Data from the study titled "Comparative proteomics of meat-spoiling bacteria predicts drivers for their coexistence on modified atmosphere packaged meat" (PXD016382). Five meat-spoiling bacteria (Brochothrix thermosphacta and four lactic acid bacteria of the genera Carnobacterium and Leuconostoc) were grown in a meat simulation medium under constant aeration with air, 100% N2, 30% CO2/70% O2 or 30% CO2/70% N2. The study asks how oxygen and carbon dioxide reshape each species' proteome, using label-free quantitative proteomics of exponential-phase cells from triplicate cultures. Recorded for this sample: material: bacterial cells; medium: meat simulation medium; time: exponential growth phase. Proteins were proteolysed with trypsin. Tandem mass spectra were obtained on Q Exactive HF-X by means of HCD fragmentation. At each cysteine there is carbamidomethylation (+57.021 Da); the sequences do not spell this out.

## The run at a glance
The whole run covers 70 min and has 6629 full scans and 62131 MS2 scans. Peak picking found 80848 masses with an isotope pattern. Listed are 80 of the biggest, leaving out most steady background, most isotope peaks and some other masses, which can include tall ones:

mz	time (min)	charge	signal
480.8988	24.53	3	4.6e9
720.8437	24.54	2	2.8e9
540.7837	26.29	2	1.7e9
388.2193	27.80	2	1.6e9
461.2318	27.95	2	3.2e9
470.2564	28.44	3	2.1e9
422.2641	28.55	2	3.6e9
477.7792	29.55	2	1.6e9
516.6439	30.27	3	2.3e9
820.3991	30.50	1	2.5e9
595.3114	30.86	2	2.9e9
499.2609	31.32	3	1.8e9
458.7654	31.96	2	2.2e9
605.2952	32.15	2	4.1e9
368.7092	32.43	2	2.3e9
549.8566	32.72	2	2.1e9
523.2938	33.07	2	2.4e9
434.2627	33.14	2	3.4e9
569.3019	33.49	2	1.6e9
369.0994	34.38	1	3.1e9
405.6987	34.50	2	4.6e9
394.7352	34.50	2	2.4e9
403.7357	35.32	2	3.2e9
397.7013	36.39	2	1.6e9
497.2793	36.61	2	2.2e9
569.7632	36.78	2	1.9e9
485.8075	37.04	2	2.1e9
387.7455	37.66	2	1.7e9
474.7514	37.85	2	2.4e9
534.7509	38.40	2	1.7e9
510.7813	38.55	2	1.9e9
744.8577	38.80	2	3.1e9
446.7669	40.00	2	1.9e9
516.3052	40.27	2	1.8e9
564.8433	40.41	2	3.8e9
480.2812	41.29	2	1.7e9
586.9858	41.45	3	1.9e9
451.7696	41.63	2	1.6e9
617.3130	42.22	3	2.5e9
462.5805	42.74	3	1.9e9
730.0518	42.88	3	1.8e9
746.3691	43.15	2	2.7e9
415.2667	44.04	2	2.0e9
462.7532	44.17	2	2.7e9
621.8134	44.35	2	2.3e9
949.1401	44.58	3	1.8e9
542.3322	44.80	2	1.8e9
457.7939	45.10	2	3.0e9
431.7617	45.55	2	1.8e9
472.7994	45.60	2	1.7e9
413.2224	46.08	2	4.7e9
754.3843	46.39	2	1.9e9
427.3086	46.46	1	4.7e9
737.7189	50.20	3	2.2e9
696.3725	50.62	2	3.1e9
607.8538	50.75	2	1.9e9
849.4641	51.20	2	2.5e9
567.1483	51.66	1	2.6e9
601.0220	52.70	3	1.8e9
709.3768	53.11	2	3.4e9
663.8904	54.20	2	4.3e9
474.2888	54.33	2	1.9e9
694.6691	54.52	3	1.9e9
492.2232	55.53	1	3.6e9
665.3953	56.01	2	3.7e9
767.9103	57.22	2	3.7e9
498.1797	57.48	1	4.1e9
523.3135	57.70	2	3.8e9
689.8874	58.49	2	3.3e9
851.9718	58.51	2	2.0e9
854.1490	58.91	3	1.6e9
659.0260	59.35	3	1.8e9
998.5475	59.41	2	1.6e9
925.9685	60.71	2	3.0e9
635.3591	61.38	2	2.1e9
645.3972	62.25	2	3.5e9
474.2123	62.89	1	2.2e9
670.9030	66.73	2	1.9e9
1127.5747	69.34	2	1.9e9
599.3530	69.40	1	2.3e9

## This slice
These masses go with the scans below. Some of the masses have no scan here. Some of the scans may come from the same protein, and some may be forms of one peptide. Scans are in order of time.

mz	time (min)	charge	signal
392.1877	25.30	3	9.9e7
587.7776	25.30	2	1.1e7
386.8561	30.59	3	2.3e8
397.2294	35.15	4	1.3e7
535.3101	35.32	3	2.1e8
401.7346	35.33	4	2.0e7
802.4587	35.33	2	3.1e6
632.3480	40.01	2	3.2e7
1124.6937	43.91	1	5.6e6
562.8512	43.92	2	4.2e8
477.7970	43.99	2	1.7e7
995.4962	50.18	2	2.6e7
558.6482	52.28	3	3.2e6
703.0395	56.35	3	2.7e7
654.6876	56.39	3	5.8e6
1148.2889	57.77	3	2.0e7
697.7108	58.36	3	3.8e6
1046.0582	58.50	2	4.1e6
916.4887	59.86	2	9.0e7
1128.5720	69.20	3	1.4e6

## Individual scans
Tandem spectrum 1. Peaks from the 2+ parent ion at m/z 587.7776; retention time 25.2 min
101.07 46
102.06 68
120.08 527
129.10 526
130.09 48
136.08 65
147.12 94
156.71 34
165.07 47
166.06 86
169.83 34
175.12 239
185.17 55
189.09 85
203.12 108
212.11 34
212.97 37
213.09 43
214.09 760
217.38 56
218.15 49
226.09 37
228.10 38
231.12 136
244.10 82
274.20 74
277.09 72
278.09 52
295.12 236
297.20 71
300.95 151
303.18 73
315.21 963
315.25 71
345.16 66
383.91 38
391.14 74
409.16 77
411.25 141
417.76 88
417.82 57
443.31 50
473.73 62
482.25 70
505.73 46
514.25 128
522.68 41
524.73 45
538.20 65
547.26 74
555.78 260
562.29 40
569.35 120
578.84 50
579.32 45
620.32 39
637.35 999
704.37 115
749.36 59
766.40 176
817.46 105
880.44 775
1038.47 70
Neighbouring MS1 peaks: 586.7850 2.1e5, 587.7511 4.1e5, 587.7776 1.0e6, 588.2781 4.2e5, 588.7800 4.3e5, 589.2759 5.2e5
Peak assignments:
| m/z | ion |
|---|---|
| 175.12 | y1 +R |
| 411.25 | y3 +HV |
| 637.35 | y5 +PE |
| 766.40 | y6 +E |
| 880.44 | y7 +N |
| 514.25 | y8²⁺ +M[Oxidation] |
| 295.12 | b2 +FM[Oxidation] |
| 409.16 | b3 +N |
| 538.20 | b4 +E |
| 749.36 | y6-NH3 |
| 505.73 | y8-NH3²⁺ |
| 231.12 | b2-CH4SO |
| 345.16 | b3-CH4SO |
| 555.78 | precursor-CH4SO²⁺ |
| 391.14 | int. M[Oxidation]NE |
| 102.06 | imm. E |
| 120.08 | imm. F |
Leading candidate: FM[Oxidation]NEPEHVR - 0.98
From: DEAD-box ATP-dependent RNA helicase CshA (cshA, A0AAW9JPV5)

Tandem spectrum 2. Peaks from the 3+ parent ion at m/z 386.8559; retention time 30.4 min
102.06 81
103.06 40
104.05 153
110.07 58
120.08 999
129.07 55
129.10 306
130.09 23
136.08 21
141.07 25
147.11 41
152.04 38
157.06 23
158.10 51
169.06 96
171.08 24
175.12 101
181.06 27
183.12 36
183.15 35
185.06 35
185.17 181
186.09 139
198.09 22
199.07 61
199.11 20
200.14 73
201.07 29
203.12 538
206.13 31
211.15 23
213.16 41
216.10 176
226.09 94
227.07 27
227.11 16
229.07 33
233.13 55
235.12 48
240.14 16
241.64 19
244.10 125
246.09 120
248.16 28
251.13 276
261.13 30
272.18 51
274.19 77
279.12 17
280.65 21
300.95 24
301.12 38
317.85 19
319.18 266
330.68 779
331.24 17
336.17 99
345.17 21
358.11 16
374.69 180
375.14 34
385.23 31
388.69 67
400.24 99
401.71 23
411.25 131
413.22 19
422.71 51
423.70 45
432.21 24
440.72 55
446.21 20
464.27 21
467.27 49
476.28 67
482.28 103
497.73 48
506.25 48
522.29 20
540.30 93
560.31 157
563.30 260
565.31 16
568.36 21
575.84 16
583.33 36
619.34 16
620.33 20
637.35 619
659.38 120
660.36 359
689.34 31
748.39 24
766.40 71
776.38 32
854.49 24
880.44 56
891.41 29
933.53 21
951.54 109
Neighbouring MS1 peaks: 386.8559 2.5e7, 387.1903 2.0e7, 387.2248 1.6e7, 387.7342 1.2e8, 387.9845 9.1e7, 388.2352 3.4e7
Compared with scan 1, this peptide measures about 15.99 Da lighter. Recurring here: that scan's y1, y3, y5, y6 and y7. Moved by the same mass, divided by the ion's charge: scan 1's b2 to 279.12, y8²⁺ to 506.25.
Peak assignments:
| m/z | ion |
|---|---|
| 175.12 | y1 +R |
| 274.19 | y2 +V |
| 411.25 | y3 +H |
| 206.13 | y3²⁺ |
| 540.30 | y4 +E |
| 637.35 | y5 +P |
| 319.18 | y5²⁺ |
| 766.40 | y6 +E |
| 880.44 | y7 +N |
| 440.72 | y7²⁺ |
| 506.25 | y8²⁺ +M |
| 279.12 | b2 +FM |
| 522.29 | y4-H2O |
| 619.34 | y5-H2O |
| 620.33 | y5-NH3 |
| 748.39 | y6-H2O |
| 374.69 | y6-H2O²⁺ |
| 432.21 | y7-NH3²⁺ |
| 497.73 | y8-NH3²⁺ |
| 251.13 | a2 |
| 375.14 | int. MNE |
| 102.06 | imm. E |
| 104.05 | imm. M |
| 110.07 | imm. H |
| 120.08 | imm. F |
Leading candidate: FMNEPEHVR - 0.99
From: DEAD-box ATP-dependent RNA helicase CshA (cshA, A0AAW9JPV5)
Likely interfering peptide: GQVLAKPGTITPHTK, 4+, precursor 387.73. Ions: y1 147.11, b2 186.09, y2 248.16, y3 385.23, y4 482.28, y5 583.33, y8 854.49, y9 951.54

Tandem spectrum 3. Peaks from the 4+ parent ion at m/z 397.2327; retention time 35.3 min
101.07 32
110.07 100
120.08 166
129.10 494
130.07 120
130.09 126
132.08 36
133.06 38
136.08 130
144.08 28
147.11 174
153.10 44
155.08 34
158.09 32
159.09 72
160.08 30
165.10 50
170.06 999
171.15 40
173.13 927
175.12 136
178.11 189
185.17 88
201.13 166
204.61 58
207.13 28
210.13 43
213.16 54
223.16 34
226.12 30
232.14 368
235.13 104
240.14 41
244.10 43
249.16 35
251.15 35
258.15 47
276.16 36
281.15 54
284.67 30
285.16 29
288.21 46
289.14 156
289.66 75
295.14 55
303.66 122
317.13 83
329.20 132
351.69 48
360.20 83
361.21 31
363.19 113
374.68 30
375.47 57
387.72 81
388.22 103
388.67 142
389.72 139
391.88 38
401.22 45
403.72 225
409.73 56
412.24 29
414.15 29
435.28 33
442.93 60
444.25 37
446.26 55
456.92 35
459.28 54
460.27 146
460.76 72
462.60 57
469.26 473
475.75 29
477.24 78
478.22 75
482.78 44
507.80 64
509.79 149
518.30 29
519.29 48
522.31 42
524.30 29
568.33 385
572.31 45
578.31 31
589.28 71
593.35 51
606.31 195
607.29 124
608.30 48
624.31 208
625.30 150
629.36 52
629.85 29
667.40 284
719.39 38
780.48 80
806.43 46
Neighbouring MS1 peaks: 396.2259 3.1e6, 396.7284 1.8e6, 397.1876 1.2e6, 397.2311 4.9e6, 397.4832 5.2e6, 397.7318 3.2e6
Peak assignments:
| m/z | ion |
|---|---|
| 175.12 | y1 +R |
| 232.14 | y2 +G |
| 329.20 | y3 +P |
| 165.10 | y3²⁺ |
| 412.24 | y4 +T[Dehydrated] |
| 469.26 | y5 +G |
| 568.33 | y6 +V |
| 284.67 | y6²⁺ |
| 667.40 | y7 +V |
| 780.48 | y8 +I |
| 507.80 | y10²⁺ +PH |
| 462.60 | y13³⁺ +KDQ |
| 375.47 | y14⁴⁺ +L |
| 201.13 | b2 +SL |
| 444.25 | b4 +KD |
| 572.31 | b5 +Q |
| 806.43 | b7 +PH |
| 403.72 | b7²⁺ |
| 509.79 | b9²⁺ +IV |
| 629.36 | b12²⁺ +VGT[Dehydrated] |
| 158.09 | y1-NH3 |
| 173.13 | a2 |
| 240.14 | int. VGT[Dehydrated] |
| 295.14 | int. GT[Dehydrated]PG |
| 101.07 | imm. Q |
| 110.07 | imm. H |
Leading candidate: SLKDQPHIVVGT[Dehydrated]PGR - 0.90
From: DEAD-box ATP-dependent RNA helicase CshA (cshA, A0AAW9JPV5)

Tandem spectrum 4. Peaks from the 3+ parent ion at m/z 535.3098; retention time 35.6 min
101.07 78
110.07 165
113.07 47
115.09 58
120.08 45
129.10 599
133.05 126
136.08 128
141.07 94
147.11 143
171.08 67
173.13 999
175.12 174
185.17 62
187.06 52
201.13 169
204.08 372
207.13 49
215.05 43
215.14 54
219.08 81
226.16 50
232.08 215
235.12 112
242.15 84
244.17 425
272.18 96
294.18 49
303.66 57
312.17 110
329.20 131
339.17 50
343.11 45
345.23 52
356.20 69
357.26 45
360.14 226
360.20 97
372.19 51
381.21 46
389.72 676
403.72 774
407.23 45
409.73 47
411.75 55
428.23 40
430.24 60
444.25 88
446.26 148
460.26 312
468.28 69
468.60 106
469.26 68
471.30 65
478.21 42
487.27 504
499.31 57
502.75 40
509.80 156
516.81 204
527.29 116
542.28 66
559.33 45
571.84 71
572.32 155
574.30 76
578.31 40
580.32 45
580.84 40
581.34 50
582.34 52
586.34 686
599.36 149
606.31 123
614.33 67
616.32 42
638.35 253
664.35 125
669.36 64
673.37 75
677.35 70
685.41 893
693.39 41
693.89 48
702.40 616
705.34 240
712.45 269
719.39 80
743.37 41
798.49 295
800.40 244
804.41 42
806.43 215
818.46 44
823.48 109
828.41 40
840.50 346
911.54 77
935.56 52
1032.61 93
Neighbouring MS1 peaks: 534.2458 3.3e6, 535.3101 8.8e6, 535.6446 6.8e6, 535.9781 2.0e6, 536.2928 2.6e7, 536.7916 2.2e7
Relative to scan 3, this peptide measures about 18.01 Da heavier. Shared peaks include scan 3's b2, b4, b7, b7²⁺, b9²⁺, y1 and y3. Moved by the same mass: that scan's y4 to 430.24, y5 to 487.27, y6 to 586.34, y7 to 685.41, y8 to 798.49.
Peak assignments:
| m/z | ion |
|---|---|
| 175.12 | y1 +R |
| 329.20 | y3 +PG |
| 430.24 | y4 +T |
| 487.27 | y5 +G |
| 586.34 | y6 +V |
| 685.41 | y7 +V |
| 798.49 | y8 +I |
| 935.56 | y9 +H |
| 468.28 | y9²⁺ |
| 1032.61 | y10 +P |
| 516.81 | y10²⁺ |
| 580.84 | y11²⁺ +Q |
| 702.40 | y13²⁺ +KD |
| 468.60 | y13³⁺ |
| 201.13 | b2 +SL |
| 444.25 | b4 +KD |
| 669.36 | b6 +QP |
| 806.43 | b7 +H |
| 403.72 | b7²⁺ |
| 460.26 | b8²⁺ +I |
| 509.80 | b9²⁺ +V |
| 559.33 | b10²⁺ +V |
| 312.17 | y3-NH3 |
| 469.26 | y5-H2O |
| 571.84 | y11-H2O²⁺ |
| 572.32 | y11-NH3²⁺ |
| 693.39 | y13-H2O²⁺ |
| 693.89 | y13-NH3²⁺ |
| 173.13 | a2 |
| 207.13 | int. PH-CO |
| 235.12 | int. PH |
| 372.19 | int. KDQ |
| 478.21 | int. DQPH |
| 101.07 | imm. Q |
| 110.07 | imm. H |
| 581.34 | y11²⁺ M+1 |
Leading candidate: SLKDQPHIVVGTPGR - 0.99
From: DEAD-box ATP-dependent RNA helicase CshA (cshA, A0AAW9JPV5)
Likely interfering peptide: CAQLQNLPK, 2+, precursor 536.29. Ions: y1 147.11, b2 232.08, y2 244.17, b3 360.14, y5 599.36, y6 712.45, b7 828.41, y7 840.50, y8 911.54

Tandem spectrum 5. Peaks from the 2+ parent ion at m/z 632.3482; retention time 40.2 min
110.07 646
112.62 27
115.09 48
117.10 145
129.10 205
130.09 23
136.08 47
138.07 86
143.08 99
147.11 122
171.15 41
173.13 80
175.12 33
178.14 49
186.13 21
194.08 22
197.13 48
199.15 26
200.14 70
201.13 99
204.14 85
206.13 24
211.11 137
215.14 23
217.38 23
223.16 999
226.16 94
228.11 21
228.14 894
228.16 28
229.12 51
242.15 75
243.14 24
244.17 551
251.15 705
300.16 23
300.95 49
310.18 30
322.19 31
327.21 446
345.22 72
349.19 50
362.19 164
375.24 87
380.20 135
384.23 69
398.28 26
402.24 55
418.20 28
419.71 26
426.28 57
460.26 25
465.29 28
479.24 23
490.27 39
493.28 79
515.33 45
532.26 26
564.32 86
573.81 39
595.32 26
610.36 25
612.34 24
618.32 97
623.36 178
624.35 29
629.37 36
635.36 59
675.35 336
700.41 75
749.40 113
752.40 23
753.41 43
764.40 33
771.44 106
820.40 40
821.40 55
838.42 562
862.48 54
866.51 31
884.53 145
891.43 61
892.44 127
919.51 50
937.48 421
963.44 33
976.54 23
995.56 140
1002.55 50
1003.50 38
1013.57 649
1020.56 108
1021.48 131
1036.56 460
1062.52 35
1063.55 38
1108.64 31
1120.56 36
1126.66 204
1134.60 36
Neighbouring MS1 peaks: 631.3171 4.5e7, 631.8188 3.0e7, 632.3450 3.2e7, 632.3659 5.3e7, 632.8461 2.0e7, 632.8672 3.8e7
Peak assignments:
| m/z | ion |
|---|---|
| 175.12 | y1 +R |
| 375.24 | y3 +IS |
| 490.27 | y4 +D |
| 618.32 | y6 +GA |
| 675.35 | y7 +G |
| 838.42 | y8 +Y |
| 419.71 | y8²⁺ |
| 937.48 | y9 +V |
| 1036.56 | y10 +V |
| 228.14 | b2 +VQ |
| 327.21 | b3 +V |
| 426.28 | b4 +V |
| 1002.55 | b10 |
| 821.40 | y8-NH3 |
| 573.81 | y11-H2O²⁺ |
| 211.11 | b2-NH3 |
| 310.18 | b3-NH3 |
| 200.14 | a2 |
| 398.28 | a4 |
| 300.16 | int. ADI |
| 136.08 | imm. Y |
Leading candidate: VQVVYGGADISR - 0.99
From: DEAD-box ATP-dependent RNA helicase CshA (cshA, A0AAW9JPV5)
Likely interfering peptide: HIELAANIGTPK, 2+, precursor 632.37. Ions: y1 147.11, y2 244.17, b2 251.15, y3 345.22, b3 380.20, y4 402.24, b4 493.28, y5 515.33, b5 564.32, y6 629.37, b6 635.36, y7 700.41, b7 749.40, y8 771.44, b8 862.48, y9 884.53, b9 919.51, y10 1013.57, b10 1020.56, y11 1126.66

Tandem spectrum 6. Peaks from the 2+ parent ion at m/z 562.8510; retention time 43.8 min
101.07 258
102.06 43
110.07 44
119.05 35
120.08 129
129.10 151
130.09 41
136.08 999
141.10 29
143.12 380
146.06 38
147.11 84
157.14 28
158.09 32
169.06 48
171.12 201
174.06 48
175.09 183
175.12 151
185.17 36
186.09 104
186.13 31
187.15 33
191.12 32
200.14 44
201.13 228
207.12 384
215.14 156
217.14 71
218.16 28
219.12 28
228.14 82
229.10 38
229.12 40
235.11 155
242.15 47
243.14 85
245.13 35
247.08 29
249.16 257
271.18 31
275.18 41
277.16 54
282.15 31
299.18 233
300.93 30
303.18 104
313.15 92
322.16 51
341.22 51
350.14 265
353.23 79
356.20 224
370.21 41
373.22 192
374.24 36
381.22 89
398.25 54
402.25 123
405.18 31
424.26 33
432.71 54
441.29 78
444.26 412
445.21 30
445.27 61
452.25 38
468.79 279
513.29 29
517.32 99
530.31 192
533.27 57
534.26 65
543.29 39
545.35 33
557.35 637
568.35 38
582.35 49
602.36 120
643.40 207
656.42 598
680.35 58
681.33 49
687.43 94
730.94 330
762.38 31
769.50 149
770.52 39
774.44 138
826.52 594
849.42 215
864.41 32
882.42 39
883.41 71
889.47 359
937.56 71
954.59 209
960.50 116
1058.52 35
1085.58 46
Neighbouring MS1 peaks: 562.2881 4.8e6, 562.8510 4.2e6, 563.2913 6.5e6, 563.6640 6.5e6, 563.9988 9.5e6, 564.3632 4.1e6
Peak assignments:
| m/z | ion |
|---|---|
| 175.12 | y1 +R |
| 373.22 | y3 +PT |
| 444.26 | y4 +A |
| 557.35 | y5 +I |
| 656.42 | y6 +V |
| 769.50 | y7 +L |
| 826.52 | y8 +G |
| 954.59 | y9 +Q |
| 171.12 | b2 +AV |
| 299.18 | b3 +Q |
| 356.20 | b4 +G |
| 568.35 | b6 +LV |
| 158.09 | y1-NH3 |
| 937.56 | y9-NH3 |
| 468.79 | y9-H2O²⁺ |
| 282.15 | b3-NH3 |
| 452.25 | b5-NH3 |
| 143.12 | a2 |
| 271.18 | a3 |
| 398.25 | int. VQGL |
| 101.07 | imm. Q |
Leading candidate: AVQGLVIAPTR - 0.99
From: DEAD-box ATP-dependent RNA helicase CshA (cshA, A0AAW9JPV5)
Likely interfering peptide: YADMLQVGAR, 2+, precursor 562.29. Ions: b2 235.11, y3 303.18, b3 350.14, y4 402.25, y5 530.31, y6 643.40, y7 774.44, y8 889.47, y9 960.50

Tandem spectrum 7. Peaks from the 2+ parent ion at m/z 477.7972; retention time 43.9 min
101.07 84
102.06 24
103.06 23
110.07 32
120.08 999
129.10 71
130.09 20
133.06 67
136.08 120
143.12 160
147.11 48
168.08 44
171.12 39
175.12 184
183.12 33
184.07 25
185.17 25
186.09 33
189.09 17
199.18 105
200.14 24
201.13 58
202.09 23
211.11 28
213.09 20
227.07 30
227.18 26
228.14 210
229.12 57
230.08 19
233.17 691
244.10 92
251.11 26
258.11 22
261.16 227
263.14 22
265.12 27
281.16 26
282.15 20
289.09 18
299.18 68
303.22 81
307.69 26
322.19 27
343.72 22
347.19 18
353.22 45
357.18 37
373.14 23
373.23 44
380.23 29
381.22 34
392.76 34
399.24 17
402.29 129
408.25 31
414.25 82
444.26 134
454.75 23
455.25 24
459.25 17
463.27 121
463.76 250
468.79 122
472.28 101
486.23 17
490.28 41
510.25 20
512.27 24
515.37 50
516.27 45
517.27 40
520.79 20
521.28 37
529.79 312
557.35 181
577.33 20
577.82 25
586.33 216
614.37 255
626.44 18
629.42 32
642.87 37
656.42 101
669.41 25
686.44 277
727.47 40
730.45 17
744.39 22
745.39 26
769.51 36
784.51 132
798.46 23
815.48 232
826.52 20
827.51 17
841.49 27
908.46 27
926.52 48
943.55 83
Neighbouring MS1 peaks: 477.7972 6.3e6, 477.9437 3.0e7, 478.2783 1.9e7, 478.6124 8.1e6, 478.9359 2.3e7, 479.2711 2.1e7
Relative to scan 6, the neutral mass is about 170.11 Da lighter. Recurring here: that scan's y1, y3, y4, y5, y6, y7 and y8. Moved by the same mass: that scan's b4 to 186.09 (b2 here).
Peak assignments:
| m/z | ion |
|---|---|
| 175.12 | y1 +R |
| 373.23 | y3 +PT |
| 444.26 | y4 +A |
| 557.35 | y5 +I |
| 656.42 | y6 +V |
| 769.51 | y7 +L |
| 826.52 | y8 +G |
| 186.09 | b2 +QG |
| 299.18 | b3 +L |
| 168.08 | b2-H2O |
| 281.16 | b3-H2O |
| 282.15 | b3-NH3 |
| 380.23 | b4-H2O |
| 381.22 | b4-NH3 |
| 101.07 | a1 |
| 468.79 | precursor-H2O²⁺ |
Leading candidate: QGLVIAPTR - 0.90
From: DEAD-box ATP-dependent RNA helicase CshA (cshA, A0AAW9JPV5)

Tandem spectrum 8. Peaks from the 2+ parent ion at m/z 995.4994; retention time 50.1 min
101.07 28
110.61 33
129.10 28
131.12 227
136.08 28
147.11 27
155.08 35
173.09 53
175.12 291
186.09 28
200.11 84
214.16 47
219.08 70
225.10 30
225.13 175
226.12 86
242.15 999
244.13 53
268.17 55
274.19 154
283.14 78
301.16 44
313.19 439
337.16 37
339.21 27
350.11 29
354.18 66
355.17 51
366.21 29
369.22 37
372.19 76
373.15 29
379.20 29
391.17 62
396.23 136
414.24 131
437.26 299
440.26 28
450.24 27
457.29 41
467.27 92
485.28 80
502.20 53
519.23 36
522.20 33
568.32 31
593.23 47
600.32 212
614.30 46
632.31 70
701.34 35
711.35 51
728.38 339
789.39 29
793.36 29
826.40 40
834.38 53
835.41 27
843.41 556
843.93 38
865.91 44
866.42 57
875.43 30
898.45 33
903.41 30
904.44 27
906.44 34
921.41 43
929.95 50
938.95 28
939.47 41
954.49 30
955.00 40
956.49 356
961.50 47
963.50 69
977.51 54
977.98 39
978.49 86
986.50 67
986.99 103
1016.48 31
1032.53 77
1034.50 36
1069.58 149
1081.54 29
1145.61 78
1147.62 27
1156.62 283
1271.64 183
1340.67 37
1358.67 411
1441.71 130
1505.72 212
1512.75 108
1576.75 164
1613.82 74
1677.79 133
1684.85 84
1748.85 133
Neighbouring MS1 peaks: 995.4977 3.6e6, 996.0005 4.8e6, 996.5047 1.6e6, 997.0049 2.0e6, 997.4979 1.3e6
Peak assignments:
| m/z | ion |
|---|---|
| 175.12 | y1 +R |
| 274.19 | y2 +V |
| 437.26 | y3 +Y |
| 600.32 | y4 +Y |
| 728.38 | y5 +Q |
| 843.41 | y6 +D |
| 956.49 | y7 +I |
| 1069.58 | y8 +L |
| 1156.62 | y9 +S |
| 1271.64 | y10 +D |
| 1358.67 | y11 +S |
| 1505.72 | y12 +M[Oxidation] |
| 1576.75 | y13 +A |
| 1677.79 | y14 +T |
| 1748.85 | y15 +A |
| 938.95 | y16²⁺ +Q |
| 242.15 | b2 +IQ |
| 313.19 | b3 +A |
| 414.24 | b4 +T |
| 485.28 | b5 +A |
| 632.31 | b6 +M[Oxidation] |
| 834.38 | b8 +SD |
| 921.41 | b9 +S |
| 1034.50 | b10 +L |
| 711.35 | y5-NH3 |
| 939.47 | y7-NH3 |
| 1340.67 | y11-H2O |
| 1441.71 | y12-CH4SO |
| 1512.75 | y13-CH4SO |
| 1684.85 | y15-CH4SO |
| 865.91 | y15-H2O²⁺ |
| 866.42 | y15-NH3²⁺ |
| 929.95 | y16-H2O²⁺ |
| 225.13 | b2-NH3 |
| 396.23 | b4-H2O |
| 467.27 | b5-H2O |
| 568.32 | b6-CH4SO |
| 614.30 | b6-H2O |
| 701.34 | b7-H2O |
| 903.41 | b9-H2O |
| 1016.48 | b10-H2O |
| 214.16 | a2 |
| 457.29 | a5 |
| 963.50 | precursor-CH4SO²⁺ |
| 986.50 | precursor-H2O²⁺ |
| 986.99 | precursor-NH3²⁺ |
| 155.08 | int. AT-H2O |
| 173.09 | int. AT |
| 200.11 | int. QA |
| 219.08 | int. AM[Oxidation] |
| 226.12 | int. ATA-H2O |
| 244.13 | int. ATA |
| 283.14 | int. QAT-H2O |
| 301.16 | int. QAT |
| 350.11 | int. M[Oxidation]SD |
| 372.19 | int. QATA |
| 391.17 | int. ATAM[Oxidation] |
| 101.07 | imm. Q |
| 136.08 | imm. Y |
Leading candidate: IQATAM[Oxidation]SDSLIDQYYVR - 0.99
From: DEAD-box ATP-dependent RNA helicase CshA (cshA, A0AAW9JPV5)

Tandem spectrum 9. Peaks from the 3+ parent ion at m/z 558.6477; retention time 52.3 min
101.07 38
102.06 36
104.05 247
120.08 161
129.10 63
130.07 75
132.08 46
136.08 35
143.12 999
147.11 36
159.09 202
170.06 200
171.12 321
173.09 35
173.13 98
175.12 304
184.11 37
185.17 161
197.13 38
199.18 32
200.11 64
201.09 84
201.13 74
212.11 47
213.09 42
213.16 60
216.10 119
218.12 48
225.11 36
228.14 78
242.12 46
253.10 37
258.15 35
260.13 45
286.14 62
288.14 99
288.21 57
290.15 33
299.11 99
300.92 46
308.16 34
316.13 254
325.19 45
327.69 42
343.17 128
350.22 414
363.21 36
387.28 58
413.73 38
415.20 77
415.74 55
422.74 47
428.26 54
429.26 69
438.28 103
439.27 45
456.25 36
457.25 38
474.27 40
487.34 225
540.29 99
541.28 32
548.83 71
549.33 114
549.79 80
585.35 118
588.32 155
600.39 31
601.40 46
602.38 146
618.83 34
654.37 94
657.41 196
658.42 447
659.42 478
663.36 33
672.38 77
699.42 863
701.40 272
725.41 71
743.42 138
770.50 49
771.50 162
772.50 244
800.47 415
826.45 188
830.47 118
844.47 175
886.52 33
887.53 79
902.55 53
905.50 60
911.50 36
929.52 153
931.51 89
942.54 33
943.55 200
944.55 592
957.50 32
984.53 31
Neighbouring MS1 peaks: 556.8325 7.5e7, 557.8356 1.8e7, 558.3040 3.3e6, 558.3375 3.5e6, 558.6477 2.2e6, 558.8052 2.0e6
Peak assignments:
| m/z | ion |
|---|---|
| 175.12 | y1 +R |
| 487.34 | y4 +AIK |
| 602.38 | y5 +D |
| 699.42 | y6 +P |
| 350.22 | y6²⁺ |
| 830.47 | y7 +M |
| 415.74 | y7²⁺ |
| 931.51 | y8 +T |
| 618.83 | y11²⁺ +FSA |
| 212.11 | b2 +QT[Dehydrated] |
| 325.19 | b3 +L |
| 438.28 | b4 +L |
| 585.35 | b5 +F |
| 672.38 | b6 +S |
| 743.42 | b7 +A |
| 844.47 | b8 +T |
| 984.53 | y9-H2O |
| 308.16 | b3-NH3 |
| 654.37 | b6-H2O |
| 725.41 | b7-H2O |
| 826.45 | b8-H2O |
| 957.50 | b9-H2O |
| 101.07 | a1 |
| 184.11 | a2 |
| 242.12 | int. SAT-H2O |
| 260.13 | int. SAT |
| 104.05 | imm. M |
| 120.08 | imm. F |
Leading candidate: QT[Dehydrated]LLFSATMPDAIKR - 0.40 / QTLLFS[Dehydrated]ATMPDAIKR - 0.30
Too few site-determining ions to place the modification firmly.
From: DEAD-box ATP-dependent RNA helicase CshA (cshA, A0AAW9JPV5), if the peptide is right

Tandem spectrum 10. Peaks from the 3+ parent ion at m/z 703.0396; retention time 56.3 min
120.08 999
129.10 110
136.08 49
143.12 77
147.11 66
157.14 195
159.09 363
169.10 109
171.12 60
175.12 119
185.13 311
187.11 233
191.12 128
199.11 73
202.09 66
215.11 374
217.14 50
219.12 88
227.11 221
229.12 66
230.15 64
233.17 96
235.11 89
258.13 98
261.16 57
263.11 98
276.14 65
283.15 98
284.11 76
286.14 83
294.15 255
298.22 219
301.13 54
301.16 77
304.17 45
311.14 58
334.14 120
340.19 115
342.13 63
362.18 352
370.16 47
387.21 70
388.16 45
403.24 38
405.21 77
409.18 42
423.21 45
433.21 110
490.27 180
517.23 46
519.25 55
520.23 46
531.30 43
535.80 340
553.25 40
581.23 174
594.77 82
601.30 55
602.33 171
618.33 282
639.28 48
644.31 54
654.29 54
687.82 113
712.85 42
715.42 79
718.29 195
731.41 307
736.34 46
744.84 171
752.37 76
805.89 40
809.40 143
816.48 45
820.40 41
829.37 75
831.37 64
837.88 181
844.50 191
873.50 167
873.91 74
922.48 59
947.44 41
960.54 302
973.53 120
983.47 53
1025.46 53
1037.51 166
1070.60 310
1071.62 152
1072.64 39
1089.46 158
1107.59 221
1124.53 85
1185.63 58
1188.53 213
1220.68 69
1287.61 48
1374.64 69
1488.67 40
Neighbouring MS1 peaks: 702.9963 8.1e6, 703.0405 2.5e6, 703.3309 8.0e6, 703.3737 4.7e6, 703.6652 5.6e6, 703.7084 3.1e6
Peak assignments:
| m/z | ion |
|---|---|
| 175.12 | y1 +R |
| 304.17 | y2 +E |
| 403.24 | y3 +V |
| 490.27 | y4 +S |
| 618.33 | y5 +Q |
| 731.41 | y6 +L |
| 844.50 | y7 +L |
| 1070.60 | y9 +PE |
| 535.80 | y9²⁺ |
| 1185.63 | y10 +D |
| 276.14 | b2 +M[Oxidation]K |
| 423.21 | b3 +F |
| 639.28 | b5 +SE |
| 752.37 | b6 +L |
| 809.40 | b7 +G |
| 922.48 | b8 +L |
| 1037.51 | b9 +D |
| 601.30 | y5-NH3 |
| 301.16 | y5-NH3²⁺ |
| 258.13 | b2-H2O |
| 311.14 | b5-H2O²⁺ |
| 286.14 | int. GLD |
| 340.19 | int. PEL |
| 342.13 | int. DPE |
| 120.08 | imm. F |
Leading candidate: M[Oxidation]KFSELGLDPELLQSVER - 0.99
From: DEAD-box ATP-dependent RNA helicase CshA (cshA, A0AAW9JPV5)
Likely interfering peptide: VDFAWNSVVEEIHGDDM[Oxidation]K, 3+, precursor 703.00. Ions: y1 147.11, b2 215.11, y2 294.15, b3 362.18, y3 409.18, b4 433.21, y5 581.23, y6 718.29, y7 831.37, y9 1089.46, y10 1188.53, y11 1287.61, y12 1374.64, y13 1488.67

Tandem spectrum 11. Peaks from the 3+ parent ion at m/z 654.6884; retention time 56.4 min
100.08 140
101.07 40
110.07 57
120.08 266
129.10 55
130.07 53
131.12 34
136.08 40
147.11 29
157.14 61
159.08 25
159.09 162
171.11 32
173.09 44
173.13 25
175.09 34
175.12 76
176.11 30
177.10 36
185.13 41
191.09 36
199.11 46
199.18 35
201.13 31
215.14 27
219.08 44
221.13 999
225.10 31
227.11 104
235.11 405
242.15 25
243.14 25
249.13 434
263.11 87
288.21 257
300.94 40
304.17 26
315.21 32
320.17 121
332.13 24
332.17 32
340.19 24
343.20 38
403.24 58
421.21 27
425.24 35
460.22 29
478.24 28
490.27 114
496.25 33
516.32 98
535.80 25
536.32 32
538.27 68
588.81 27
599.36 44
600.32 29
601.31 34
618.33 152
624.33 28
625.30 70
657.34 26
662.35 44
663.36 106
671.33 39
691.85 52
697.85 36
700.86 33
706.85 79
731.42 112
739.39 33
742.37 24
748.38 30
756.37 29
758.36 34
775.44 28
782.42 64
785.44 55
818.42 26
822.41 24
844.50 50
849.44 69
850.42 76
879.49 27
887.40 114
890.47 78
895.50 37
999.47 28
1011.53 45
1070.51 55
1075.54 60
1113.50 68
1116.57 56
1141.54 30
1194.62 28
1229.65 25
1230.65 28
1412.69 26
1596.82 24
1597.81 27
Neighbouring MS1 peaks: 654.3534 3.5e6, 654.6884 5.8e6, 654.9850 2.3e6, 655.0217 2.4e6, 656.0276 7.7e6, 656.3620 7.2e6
Peak assignments:
| m/z | ion |
|---|---|
| 175.12 | y1 +R |
| 304.17 | y2 +E |
| 490.27 | y4 +SV |
| 618.33 | y5 +Q |
| 731.42 | y6 +L |
| 844.50 | y7 +L |
| 535.80 | y9²⁺ +PE |
| 775.44 | b7 |
| 890.47 | b8 +D |
| 1116.57 | b10 +PE |
| 1229.65 | b11 +L |
| 600.32 | y5-H2O |
| 663.36 | b12-NH3²⁺ |
| 101.07 | imm. Q |
| 120.08 | imm. F |
| 1230.65 | b11 M+1 |
Leading candidate: KFSELGLDPELLQSVER selected as M+2 - 0.90
From: DEAD-box ATP-dependent RNA helicase CshA (cshA, A0AAW9JPV5)

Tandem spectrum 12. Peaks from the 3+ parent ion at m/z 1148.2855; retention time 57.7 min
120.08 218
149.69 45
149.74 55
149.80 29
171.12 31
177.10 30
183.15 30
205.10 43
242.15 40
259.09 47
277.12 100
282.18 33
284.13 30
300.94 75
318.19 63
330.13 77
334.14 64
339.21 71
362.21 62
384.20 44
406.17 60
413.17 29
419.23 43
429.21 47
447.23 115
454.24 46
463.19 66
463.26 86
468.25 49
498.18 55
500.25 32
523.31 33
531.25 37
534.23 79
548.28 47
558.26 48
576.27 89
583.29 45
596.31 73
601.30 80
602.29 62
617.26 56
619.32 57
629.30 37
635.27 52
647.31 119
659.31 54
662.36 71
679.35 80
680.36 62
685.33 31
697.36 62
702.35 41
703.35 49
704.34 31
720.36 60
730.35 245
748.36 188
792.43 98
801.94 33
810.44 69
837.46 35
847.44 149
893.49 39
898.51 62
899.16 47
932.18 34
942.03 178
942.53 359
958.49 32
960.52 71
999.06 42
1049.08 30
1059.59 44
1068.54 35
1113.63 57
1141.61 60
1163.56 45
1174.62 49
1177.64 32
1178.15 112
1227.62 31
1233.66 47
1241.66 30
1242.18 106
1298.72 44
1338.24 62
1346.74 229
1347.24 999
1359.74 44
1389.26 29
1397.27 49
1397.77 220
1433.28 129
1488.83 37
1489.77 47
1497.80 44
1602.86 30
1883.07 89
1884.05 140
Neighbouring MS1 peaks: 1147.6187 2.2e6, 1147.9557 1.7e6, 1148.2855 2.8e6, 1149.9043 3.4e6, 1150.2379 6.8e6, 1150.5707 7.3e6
Peak assignments:
| m/z | ion |
|---|---|
| 362.21 | y4 |
| 463.26 | y5 +T |
| 662.36 | y7 +AQ |
| 847.44 | y9 +GQ |
| 960.52 | y10 +I |
| 1059.59 | y11 +V |
| 1174.62 | y12 +D |
| 1359.74 | y14 +GK |
| 893.49 | y18²⁺ |
| 942.03 | y19²⁺ +P |
| 1049.08 | y21²⁺ +TI |
| 1113.63 | y22²⁺ +Q[Deamidated] |
| 1178.15 | y23²⁺ +E |
| 1242.18 | y24²⁺ +Q |
| 1298.72 | y25²⁺ +I |
| 1347.24 | y26²⁺ +P |
| 1397.77 | y27²⁺ +T |
| 1433.28 | y28²⁺ +A |
| 1497.80 | y29²⁺ +E |
| 171.12 | b2 +LG |
| 318.19 | b3 +F |
| 447.23 | b4 +E |
| 576.27 | b5 +E |
| 647.31 | b6 +A |
| 748.36 | b7 +T |
| 958.49 | b9 +PI |
| 792.43 | y16-H2O²⁺ |
| 1233.66 | y24-NH3²⁺ |
| 1338.24 | y26-H2O²⁺ |
| 1389.26 | y27-NH3²⁺ |
| 429.21 | b4-H2O |
| 558.26 | b5-H2O |
| 629.30 | b6-H2O |
| 730.35 | b7-H2O |
| 1068.54 | b10-H2O |
| 419.23 | a4 |
| 548.28 | a5 |
| 619.32 | a6 |
| 720.36 | a7 |
| 1141.61 | precursor-H2O³⁺ |
| 177.10 | int. GF-CO |
| 205.10 | int. GF |
| 242.15 | int. IQ |
| 259.09 | int. EE |
| 277.12 | int. FE |
| 282.18 | int. PLA |
| 330.13 | int. EEA |
| 334.14 | int. GFE |
| 339.21 | int. PIQ |
| 406.17 | int. FEE |
| 463.19 | int. GFEE |
| 468.25 | int. PIQE |
| 120.08 | imm. F |
| 942.53 | y19²⁺ M+1 |
Leading candidate: LGFEEATPIQEQ[Deamidated]TIPLALEGKDVIGQAQTGTGK selected as M+2 - 0.65 / LGFEEATPIQ[Deamidated]EQTIPLALEGKDVIGQAQTGTGK selected as M+2 - 0.25
From: DEAD-box ATP-dependent RNA helicase CshA (cshA, A0AAW9JPV5)

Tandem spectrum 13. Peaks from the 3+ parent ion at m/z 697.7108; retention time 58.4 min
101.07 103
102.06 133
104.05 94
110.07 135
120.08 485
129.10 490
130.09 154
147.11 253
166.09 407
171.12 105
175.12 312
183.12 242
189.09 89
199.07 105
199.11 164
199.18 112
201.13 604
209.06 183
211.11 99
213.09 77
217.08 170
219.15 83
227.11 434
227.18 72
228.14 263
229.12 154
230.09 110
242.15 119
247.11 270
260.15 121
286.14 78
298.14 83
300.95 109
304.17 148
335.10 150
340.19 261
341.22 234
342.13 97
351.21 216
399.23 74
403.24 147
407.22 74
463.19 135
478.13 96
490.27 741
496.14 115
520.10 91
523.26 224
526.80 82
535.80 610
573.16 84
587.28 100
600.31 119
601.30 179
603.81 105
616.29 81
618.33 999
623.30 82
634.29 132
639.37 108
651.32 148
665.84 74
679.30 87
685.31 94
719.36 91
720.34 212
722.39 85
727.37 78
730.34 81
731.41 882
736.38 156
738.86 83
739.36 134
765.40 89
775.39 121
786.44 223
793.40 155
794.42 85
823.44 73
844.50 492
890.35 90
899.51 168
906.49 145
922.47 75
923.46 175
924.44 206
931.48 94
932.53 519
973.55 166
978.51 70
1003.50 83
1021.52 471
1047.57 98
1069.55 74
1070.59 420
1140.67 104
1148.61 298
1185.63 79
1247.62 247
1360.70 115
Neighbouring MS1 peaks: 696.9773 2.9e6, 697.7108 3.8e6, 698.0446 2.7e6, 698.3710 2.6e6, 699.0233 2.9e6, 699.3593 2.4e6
Against scan 10, this peptide measures about 15.99 Da lighter. Recurring here: scan 10's y3, y4, y5, y6, y7, y9, y9²⁺ and y10. Shifted by that mass: that scan's b2 to 260.15, b3 to 407.22, b5 to 623.30, b6 to 736.38, b7 to 793.40.
Peak assignments:
| m/z | ion |
|---|---|
| 175.12 | y1 +R |
| 304.17 | y2 +E |
| 403.24 | y3 +V |
| 490.27 | y4 +S |
| 618.33 | y5 +Q |
| 731.41 | y6 +L |
| 844.50 | y7 +L |
| 973.55 | y8 +E |
| 1070.59 | y9 +P |
| 535.80 | y9²⁺ |
| 1185.63 | y10 +D |
| 260.15 | b2 +MK |
| 407.22 | b3 +F |
| 623.30 | b5 +SE |
| 736.38 | b6 +L |
| 793.40 | b7 +G |
| 906.49 | b8 +L |
| 1021.52 | b9 +D |
| 1247.62 | b11 +PE |
| 1360.70 | b12 +L |
| 600.31 | y5-H2O |
| 601.30 | y5-NH3 |
| 526.80 | y9-H2O²⁺ |
| 719.36 | b6-NH3 |
| 775.39 | b7-H2O |
| 1003.50 | b9-H2O |
| 765.40 | a7 |
| 171.12 | int. LG |
| 189.09 | int. SE-CO |
| 199.07 | int. SE-H2O |
| 199.11 | int. PE-CO |
| 199.18 | int. LL-CO |
| 201.13 | int. LD-CO |
| 213.09 | int. DP |
| 217.08 | int. SE |
| 227.11 | int. PE |
| 227.18 | int. LL |
| 229.12 | int. LD |
| 242.15 | int. LQ |
| 286.14 | int. GLD |
| 340.19 | int. PEL |
| 342.13 | int. DPE |
| 101.07 | imm. Q |
| 102.06 | imm. E |
| 104.05 | imm. M |
| 120.08 | imm. F |
Leading candidate: MKFSELGLDPELLQSVER - 0.99
From: DEAD-box ATP-dependent RNA helicase CshA (cshA, A0AAW9JPV5)
Likely interfering peptide: VM[Oxidation]TDPIADFLTR, 2+, precursor 697.86. Ions: b2 247.11, b4 463.19, y6 722.39, y8 932.53, y9 1047.57, y10 1148.61

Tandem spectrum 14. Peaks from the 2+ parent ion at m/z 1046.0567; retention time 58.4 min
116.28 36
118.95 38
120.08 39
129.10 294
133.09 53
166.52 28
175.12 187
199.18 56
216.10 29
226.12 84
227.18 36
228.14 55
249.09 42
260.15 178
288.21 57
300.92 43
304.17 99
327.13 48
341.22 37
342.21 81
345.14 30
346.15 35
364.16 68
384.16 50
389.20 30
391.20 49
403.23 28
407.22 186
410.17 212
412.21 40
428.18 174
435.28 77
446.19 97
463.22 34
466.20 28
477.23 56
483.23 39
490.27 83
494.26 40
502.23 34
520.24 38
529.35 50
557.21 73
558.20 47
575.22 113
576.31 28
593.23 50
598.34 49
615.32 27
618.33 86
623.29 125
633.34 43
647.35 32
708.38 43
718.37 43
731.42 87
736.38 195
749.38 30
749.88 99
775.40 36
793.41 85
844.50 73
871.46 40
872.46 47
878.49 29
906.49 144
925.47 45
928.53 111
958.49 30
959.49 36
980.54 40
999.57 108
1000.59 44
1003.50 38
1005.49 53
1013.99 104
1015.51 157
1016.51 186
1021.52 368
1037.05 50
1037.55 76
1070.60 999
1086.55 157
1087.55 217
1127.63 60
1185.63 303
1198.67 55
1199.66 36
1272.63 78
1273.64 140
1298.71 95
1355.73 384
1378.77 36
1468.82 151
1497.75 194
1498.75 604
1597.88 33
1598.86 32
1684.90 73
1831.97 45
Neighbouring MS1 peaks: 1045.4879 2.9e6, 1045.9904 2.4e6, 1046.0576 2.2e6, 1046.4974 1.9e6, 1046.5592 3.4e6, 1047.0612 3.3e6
Same neutral mass as scan 13, at another charge and at about the same time. The peaks in common include scan 13's y2, y3, y4, y5, y6, y7, y9 and y10.
Peak assignments:
| m/z | ion |
|---|---|
| 175.12 | y1 +R |
| 304.17 | y2 +E |
| 403.23 | y3 +V |
| 490.27 | y4 +S |
| 618.33 | y5 +Q |
| 731.42 | y6 +L |
| 844.50 | y7 +L |
| 1070.60 | y9 +PE |
| 1185.63 | y10 +D |
| 1298.71 | y11 +L |
| 1355.73 | y12 +G |
| 1468.82 | y13 +L |
| 1684.90 | y15 +SE |
| 1831.97 | y16 +F |
| 980.54 | y17²⁺ +K |
| 260.15 | b2 +MK |
| 407.22 | b3 +F |
| 623.29 | b5 +SE |
| 736.38 | b6 +L |
| 793.41 | b7 +G |
| 906.49 | b8 +L |
| 1021.52 | b9 +D |
| 389.20 | b3-H2O |
| 718.37 | b6-H2O |
| 1003.50 | b9-H2O |
| 708.38 | a6 |
| 878.49 | a8 |
| 1037.05 | precursor-H2O²⁺ |
| 199.18 | int. LL-CO |
| 216.10 | int. QS |
| 227.18 | int. LL |
| 346.15 | int. FSE-H2O |
| 364.16 | int. FSE |
| 120.08 | imm. F |
| 1037.55 | precursor-H2O²⁺ M+1 |
Leading candidate: MKFSELGLDPELLQSVER - 0.99
From: DEAD-box ATP-dependent RNA helicase CshA (cshA, A0AAW9JPV5)
Likely interfering peptide: ETNTM[Oxidation]PQWAGSSWYFLR, 2+, precursor 1045.49. Ions: y2 288.21, y3 435.28, b4 446.19, b5 593.23, y4 598.34, y7 958.49, y8 1015.51, y9 1086.55, y10 1272.63, y12 1497.75

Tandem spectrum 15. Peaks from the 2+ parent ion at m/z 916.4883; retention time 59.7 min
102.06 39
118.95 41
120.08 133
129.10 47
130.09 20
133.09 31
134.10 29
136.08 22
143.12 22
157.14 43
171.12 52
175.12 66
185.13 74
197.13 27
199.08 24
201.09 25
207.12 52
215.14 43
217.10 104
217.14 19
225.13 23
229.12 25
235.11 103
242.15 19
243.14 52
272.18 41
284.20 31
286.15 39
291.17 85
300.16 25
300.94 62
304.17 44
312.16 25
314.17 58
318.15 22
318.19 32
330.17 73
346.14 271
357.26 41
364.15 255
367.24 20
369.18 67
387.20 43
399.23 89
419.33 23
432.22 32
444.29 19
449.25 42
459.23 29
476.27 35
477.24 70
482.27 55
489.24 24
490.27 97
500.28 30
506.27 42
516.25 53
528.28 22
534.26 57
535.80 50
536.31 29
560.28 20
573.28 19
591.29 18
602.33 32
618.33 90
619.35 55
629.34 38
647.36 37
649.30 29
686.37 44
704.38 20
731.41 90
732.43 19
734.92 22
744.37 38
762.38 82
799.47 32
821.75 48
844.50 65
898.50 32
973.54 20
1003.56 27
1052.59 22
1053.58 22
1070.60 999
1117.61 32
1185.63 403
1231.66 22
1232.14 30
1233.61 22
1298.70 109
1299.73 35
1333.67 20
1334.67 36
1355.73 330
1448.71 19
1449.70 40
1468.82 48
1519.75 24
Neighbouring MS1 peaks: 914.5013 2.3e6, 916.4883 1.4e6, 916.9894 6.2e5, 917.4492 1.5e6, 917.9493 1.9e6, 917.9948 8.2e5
Against scan 14, the neutral mass is about 259.14 Da lighter. Shared peaks include that scan's y5, y6, y7, y9, y10, y11, y12 and y13. Shifted by that mass: scan 14's b5 to 364.15 (b3 here), b6 to 477.24 (b4 here), b7 to 534.26 (b5 here), b9 to 762.38 (b7 here).
Peak assignments:
| m/z | ion |
|---|---|
| 175.12 | y1 +R |
| 304.17 | y2 +E |
| 490.27 | y4 +SV |
| 618.33 | y5 +Q |
| 731.41 | y6 +L |
| 844.50 | y7 +L |
| 973.54 | y8 +E |
| 1070.60 | y9 +P |
| 535.80 | y9²⁺ |
| 1185.63 | y10 +D |
| 1298.70 | y11 +L |
| 1355.73 | y12 +G |
| 1468.82 | y13 +L |
| 734.92 | y13²⁺ |
| 235.11 | b2 +FS |
| 364.15 | b3 +E |
| 477.24 | b4 +L |
| 534.26 | b5 +G |
| 762.38 | b7 +LD |
| 1052.59 | y9-H2O |
| 217.10 | b2-H2O |
| 346.14 | b3-H2O |
| 459.23 | b4-H2O |
| 516.25 | b5-H2O |
| 629.34 | b6-H2O |
| 744.37 | b7-H2O |
| 207.12 | a2 |
| 449.25 | a4 |
| 506.27 | a5 |
| 143.12 | int. LG-CO |
| 171.12 | int. LG |
| 215.14 | int. EL-CO |
| 225.13 | int. EL-H2O |
| 229.12 | int. LD |
| 242.15 | int. LQ |
| 243.14 | int. EL |
| 284.20 | int. LGL |
| 286.15 | int. GLD |
| 300.16 | int. ELG |
| 312.16 | int. SEL-H2O |
| 330.17 | int. SEL |
| 399.23 | int. LGLD |
| 102.06 | imm. E |
| 120.08 | imm. F |
Leading candidate: FSELGLDPELLQSVER - 0.99
From: DEAD-box ATP-dependent RNA helicase CshA (cshA, A0AAW9JPV5)

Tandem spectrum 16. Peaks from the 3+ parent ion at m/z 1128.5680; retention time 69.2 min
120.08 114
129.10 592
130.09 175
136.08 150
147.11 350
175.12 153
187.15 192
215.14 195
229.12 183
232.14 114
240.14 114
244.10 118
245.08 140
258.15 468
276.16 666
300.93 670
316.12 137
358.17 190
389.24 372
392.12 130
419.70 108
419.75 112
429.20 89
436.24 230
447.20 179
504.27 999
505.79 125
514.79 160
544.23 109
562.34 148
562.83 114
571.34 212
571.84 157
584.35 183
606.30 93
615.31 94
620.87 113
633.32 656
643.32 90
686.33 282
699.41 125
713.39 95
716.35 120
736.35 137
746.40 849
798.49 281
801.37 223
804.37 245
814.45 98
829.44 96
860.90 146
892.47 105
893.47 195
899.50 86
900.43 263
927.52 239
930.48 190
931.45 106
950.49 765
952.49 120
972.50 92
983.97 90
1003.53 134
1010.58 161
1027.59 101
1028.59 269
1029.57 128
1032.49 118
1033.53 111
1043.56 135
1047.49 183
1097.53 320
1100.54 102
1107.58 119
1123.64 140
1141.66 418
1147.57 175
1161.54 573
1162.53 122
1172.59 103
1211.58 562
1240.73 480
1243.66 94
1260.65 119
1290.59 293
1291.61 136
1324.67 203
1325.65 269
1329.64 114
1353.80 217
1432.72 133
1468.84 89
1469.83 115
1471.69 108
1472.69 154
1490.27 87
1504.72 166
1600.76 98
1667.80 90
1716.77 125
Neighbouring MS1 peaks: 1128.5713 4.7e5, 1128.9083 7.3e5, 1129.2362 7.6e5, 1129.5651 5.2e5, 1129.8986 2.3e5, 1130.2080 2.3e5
Peak assignments:
| m/z | ion |
|---|---|
| 147.11 | y1 +K |
| 276.16 | y2 +E |
| 389.24 | y3 +I |
| 504.27 | y4 +D |
| 633.32 | y5 +E |
| 746.40 | y6 +L |
| 893.47 | y7 +F |
| 950.49 | y8 +G |
| 1097.53 | y9 +M[Oxidation] |
| 1211.58 | y10 +N |
| 1324.67 | y11 +L |
| 1471.69 | y12 +M[Oxidation] |
| 736.35 | y12²⁺ |
| 1600.76 | y13 +E |
| 215.14 | b2 +TL |
| 571.34 | b5 +KLD |
| 699.41 | b6 +Q |
| 798.49 | b7 +V |
| 927.52 | b8 +E |
| 1028.59 | b9 +T |
| 514.79 | b9²⁺ |
| 1141.66 | b10 +L |
| 1240.73 | b11 +V |
| 620.87 | b11²⁺ |
| 1353.80 | b12 +L |
| 1468.84 | b13 +D |
| 892.47 | b16²⁺ +EAD |
| 129.10 | y1-H2O |
| 130.09 | y1-NH3 |
| 258.15 | y2-H2O |
| 615.31 | y5-H2O |
| 1033.53 | y9-CH4SO |
| 1147.57 | y10-CH4SO |
| 1260.65 | y11-CH4SO |
| 505.79 | b9-H2O²⁺ |
| 1123.64 | b10-H2O |
| 562.83 | b10-NH3²⁺ |
| 187.15 | a2 |
| 229.12 | int. LD |
| 244.10 | int. DQ |
| 245.08 | int. DE |
| 316.12 | int. DEA |
| 358.17 | int. LDE |
| 392.12 | int. DEM[Oxidation] |
| 429.20 | int. LDEA |
| 120.08 | imm. F |
| 1472.69 | y12 M+1 |
Leading candidate: TLKLDQVETLVLDEADEM[Oxidation]LNM[Oxidation]GFLEDIEK - 0.99
From: DEAD-box ATP-dependent RNA helicase CshA (cshA, A0AAW9JPV5)

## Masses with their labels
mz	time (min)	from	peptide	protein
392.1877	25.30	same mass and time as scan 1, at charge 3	FM[Oxidation]NEPEHVR	cshA
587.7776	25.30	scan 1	FM[Oxidation]NEPEHVR	cshA
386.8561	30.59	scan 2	FMNEPEHVR	cshA
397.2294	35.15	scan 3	SLKDQPHIVVGT[Dehydrated]PGR	cshA
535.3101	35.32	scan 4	SLKDQPHIVVGTPGR	cshA
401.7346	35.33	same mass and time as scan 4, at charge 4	SLKDQPHIVVGTPGR	cshA
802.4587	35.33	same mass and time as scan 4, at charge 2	SLKDQPHIVVGTPGR	cshA
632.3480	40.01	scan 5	VQVVYGGADISR	cshA
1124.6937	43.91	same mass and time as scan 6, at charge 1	AVQGLVIAPTR	cshA
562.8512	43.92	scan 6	AVQGLVIAPTR	cshA
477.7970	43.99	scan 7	QGLVIAPTR	cshA
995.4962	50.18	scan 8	IQATAM[Oxidation]SDSLIDQYYVR	cshA
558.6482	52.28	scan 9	QT[Dehydrated]LLFSATMPDAIKR (only a guess)	cshA, if the peptide is right
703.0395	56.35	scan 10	M[Oxidation]KFSELGLDPELLQSVER	cshA
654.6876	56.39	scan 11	KFSELGLDPELLQSVER selected as M+2	cshA
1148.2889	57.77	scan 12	LGFEEATPIQEQ[Deamidated]TIPLALEGKDVIGQAQTGTGK selected as M+2 (uncertain)	cshA
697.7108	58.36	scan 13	MKFSELGLDPELLQSVER	cshA
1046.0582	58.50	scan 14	MKFSELGLDPELLQSVER	cshA
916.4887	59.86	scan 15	FSELGLDPELLQSVER	cshA
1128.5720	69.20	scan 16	TLKLDQVETLVLDEADEM[Oxidation]LNM[Oxidation]GFLEDIEK	cshA

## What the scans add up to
- Scans 1, 2, 3, 4, 5, 6, 7, 8, 10, 11, 12, 13, 14, 15 and 16: 11 peptides of DEAD-box ATP-dependent RNA helicase CshA (cshA, A0AAW9JPV5). These scans cover residues 1-51, 69-79, 100-111, 115-129, 138-166 and 195-220 of its 541 residues. Scan 9 may belong here too.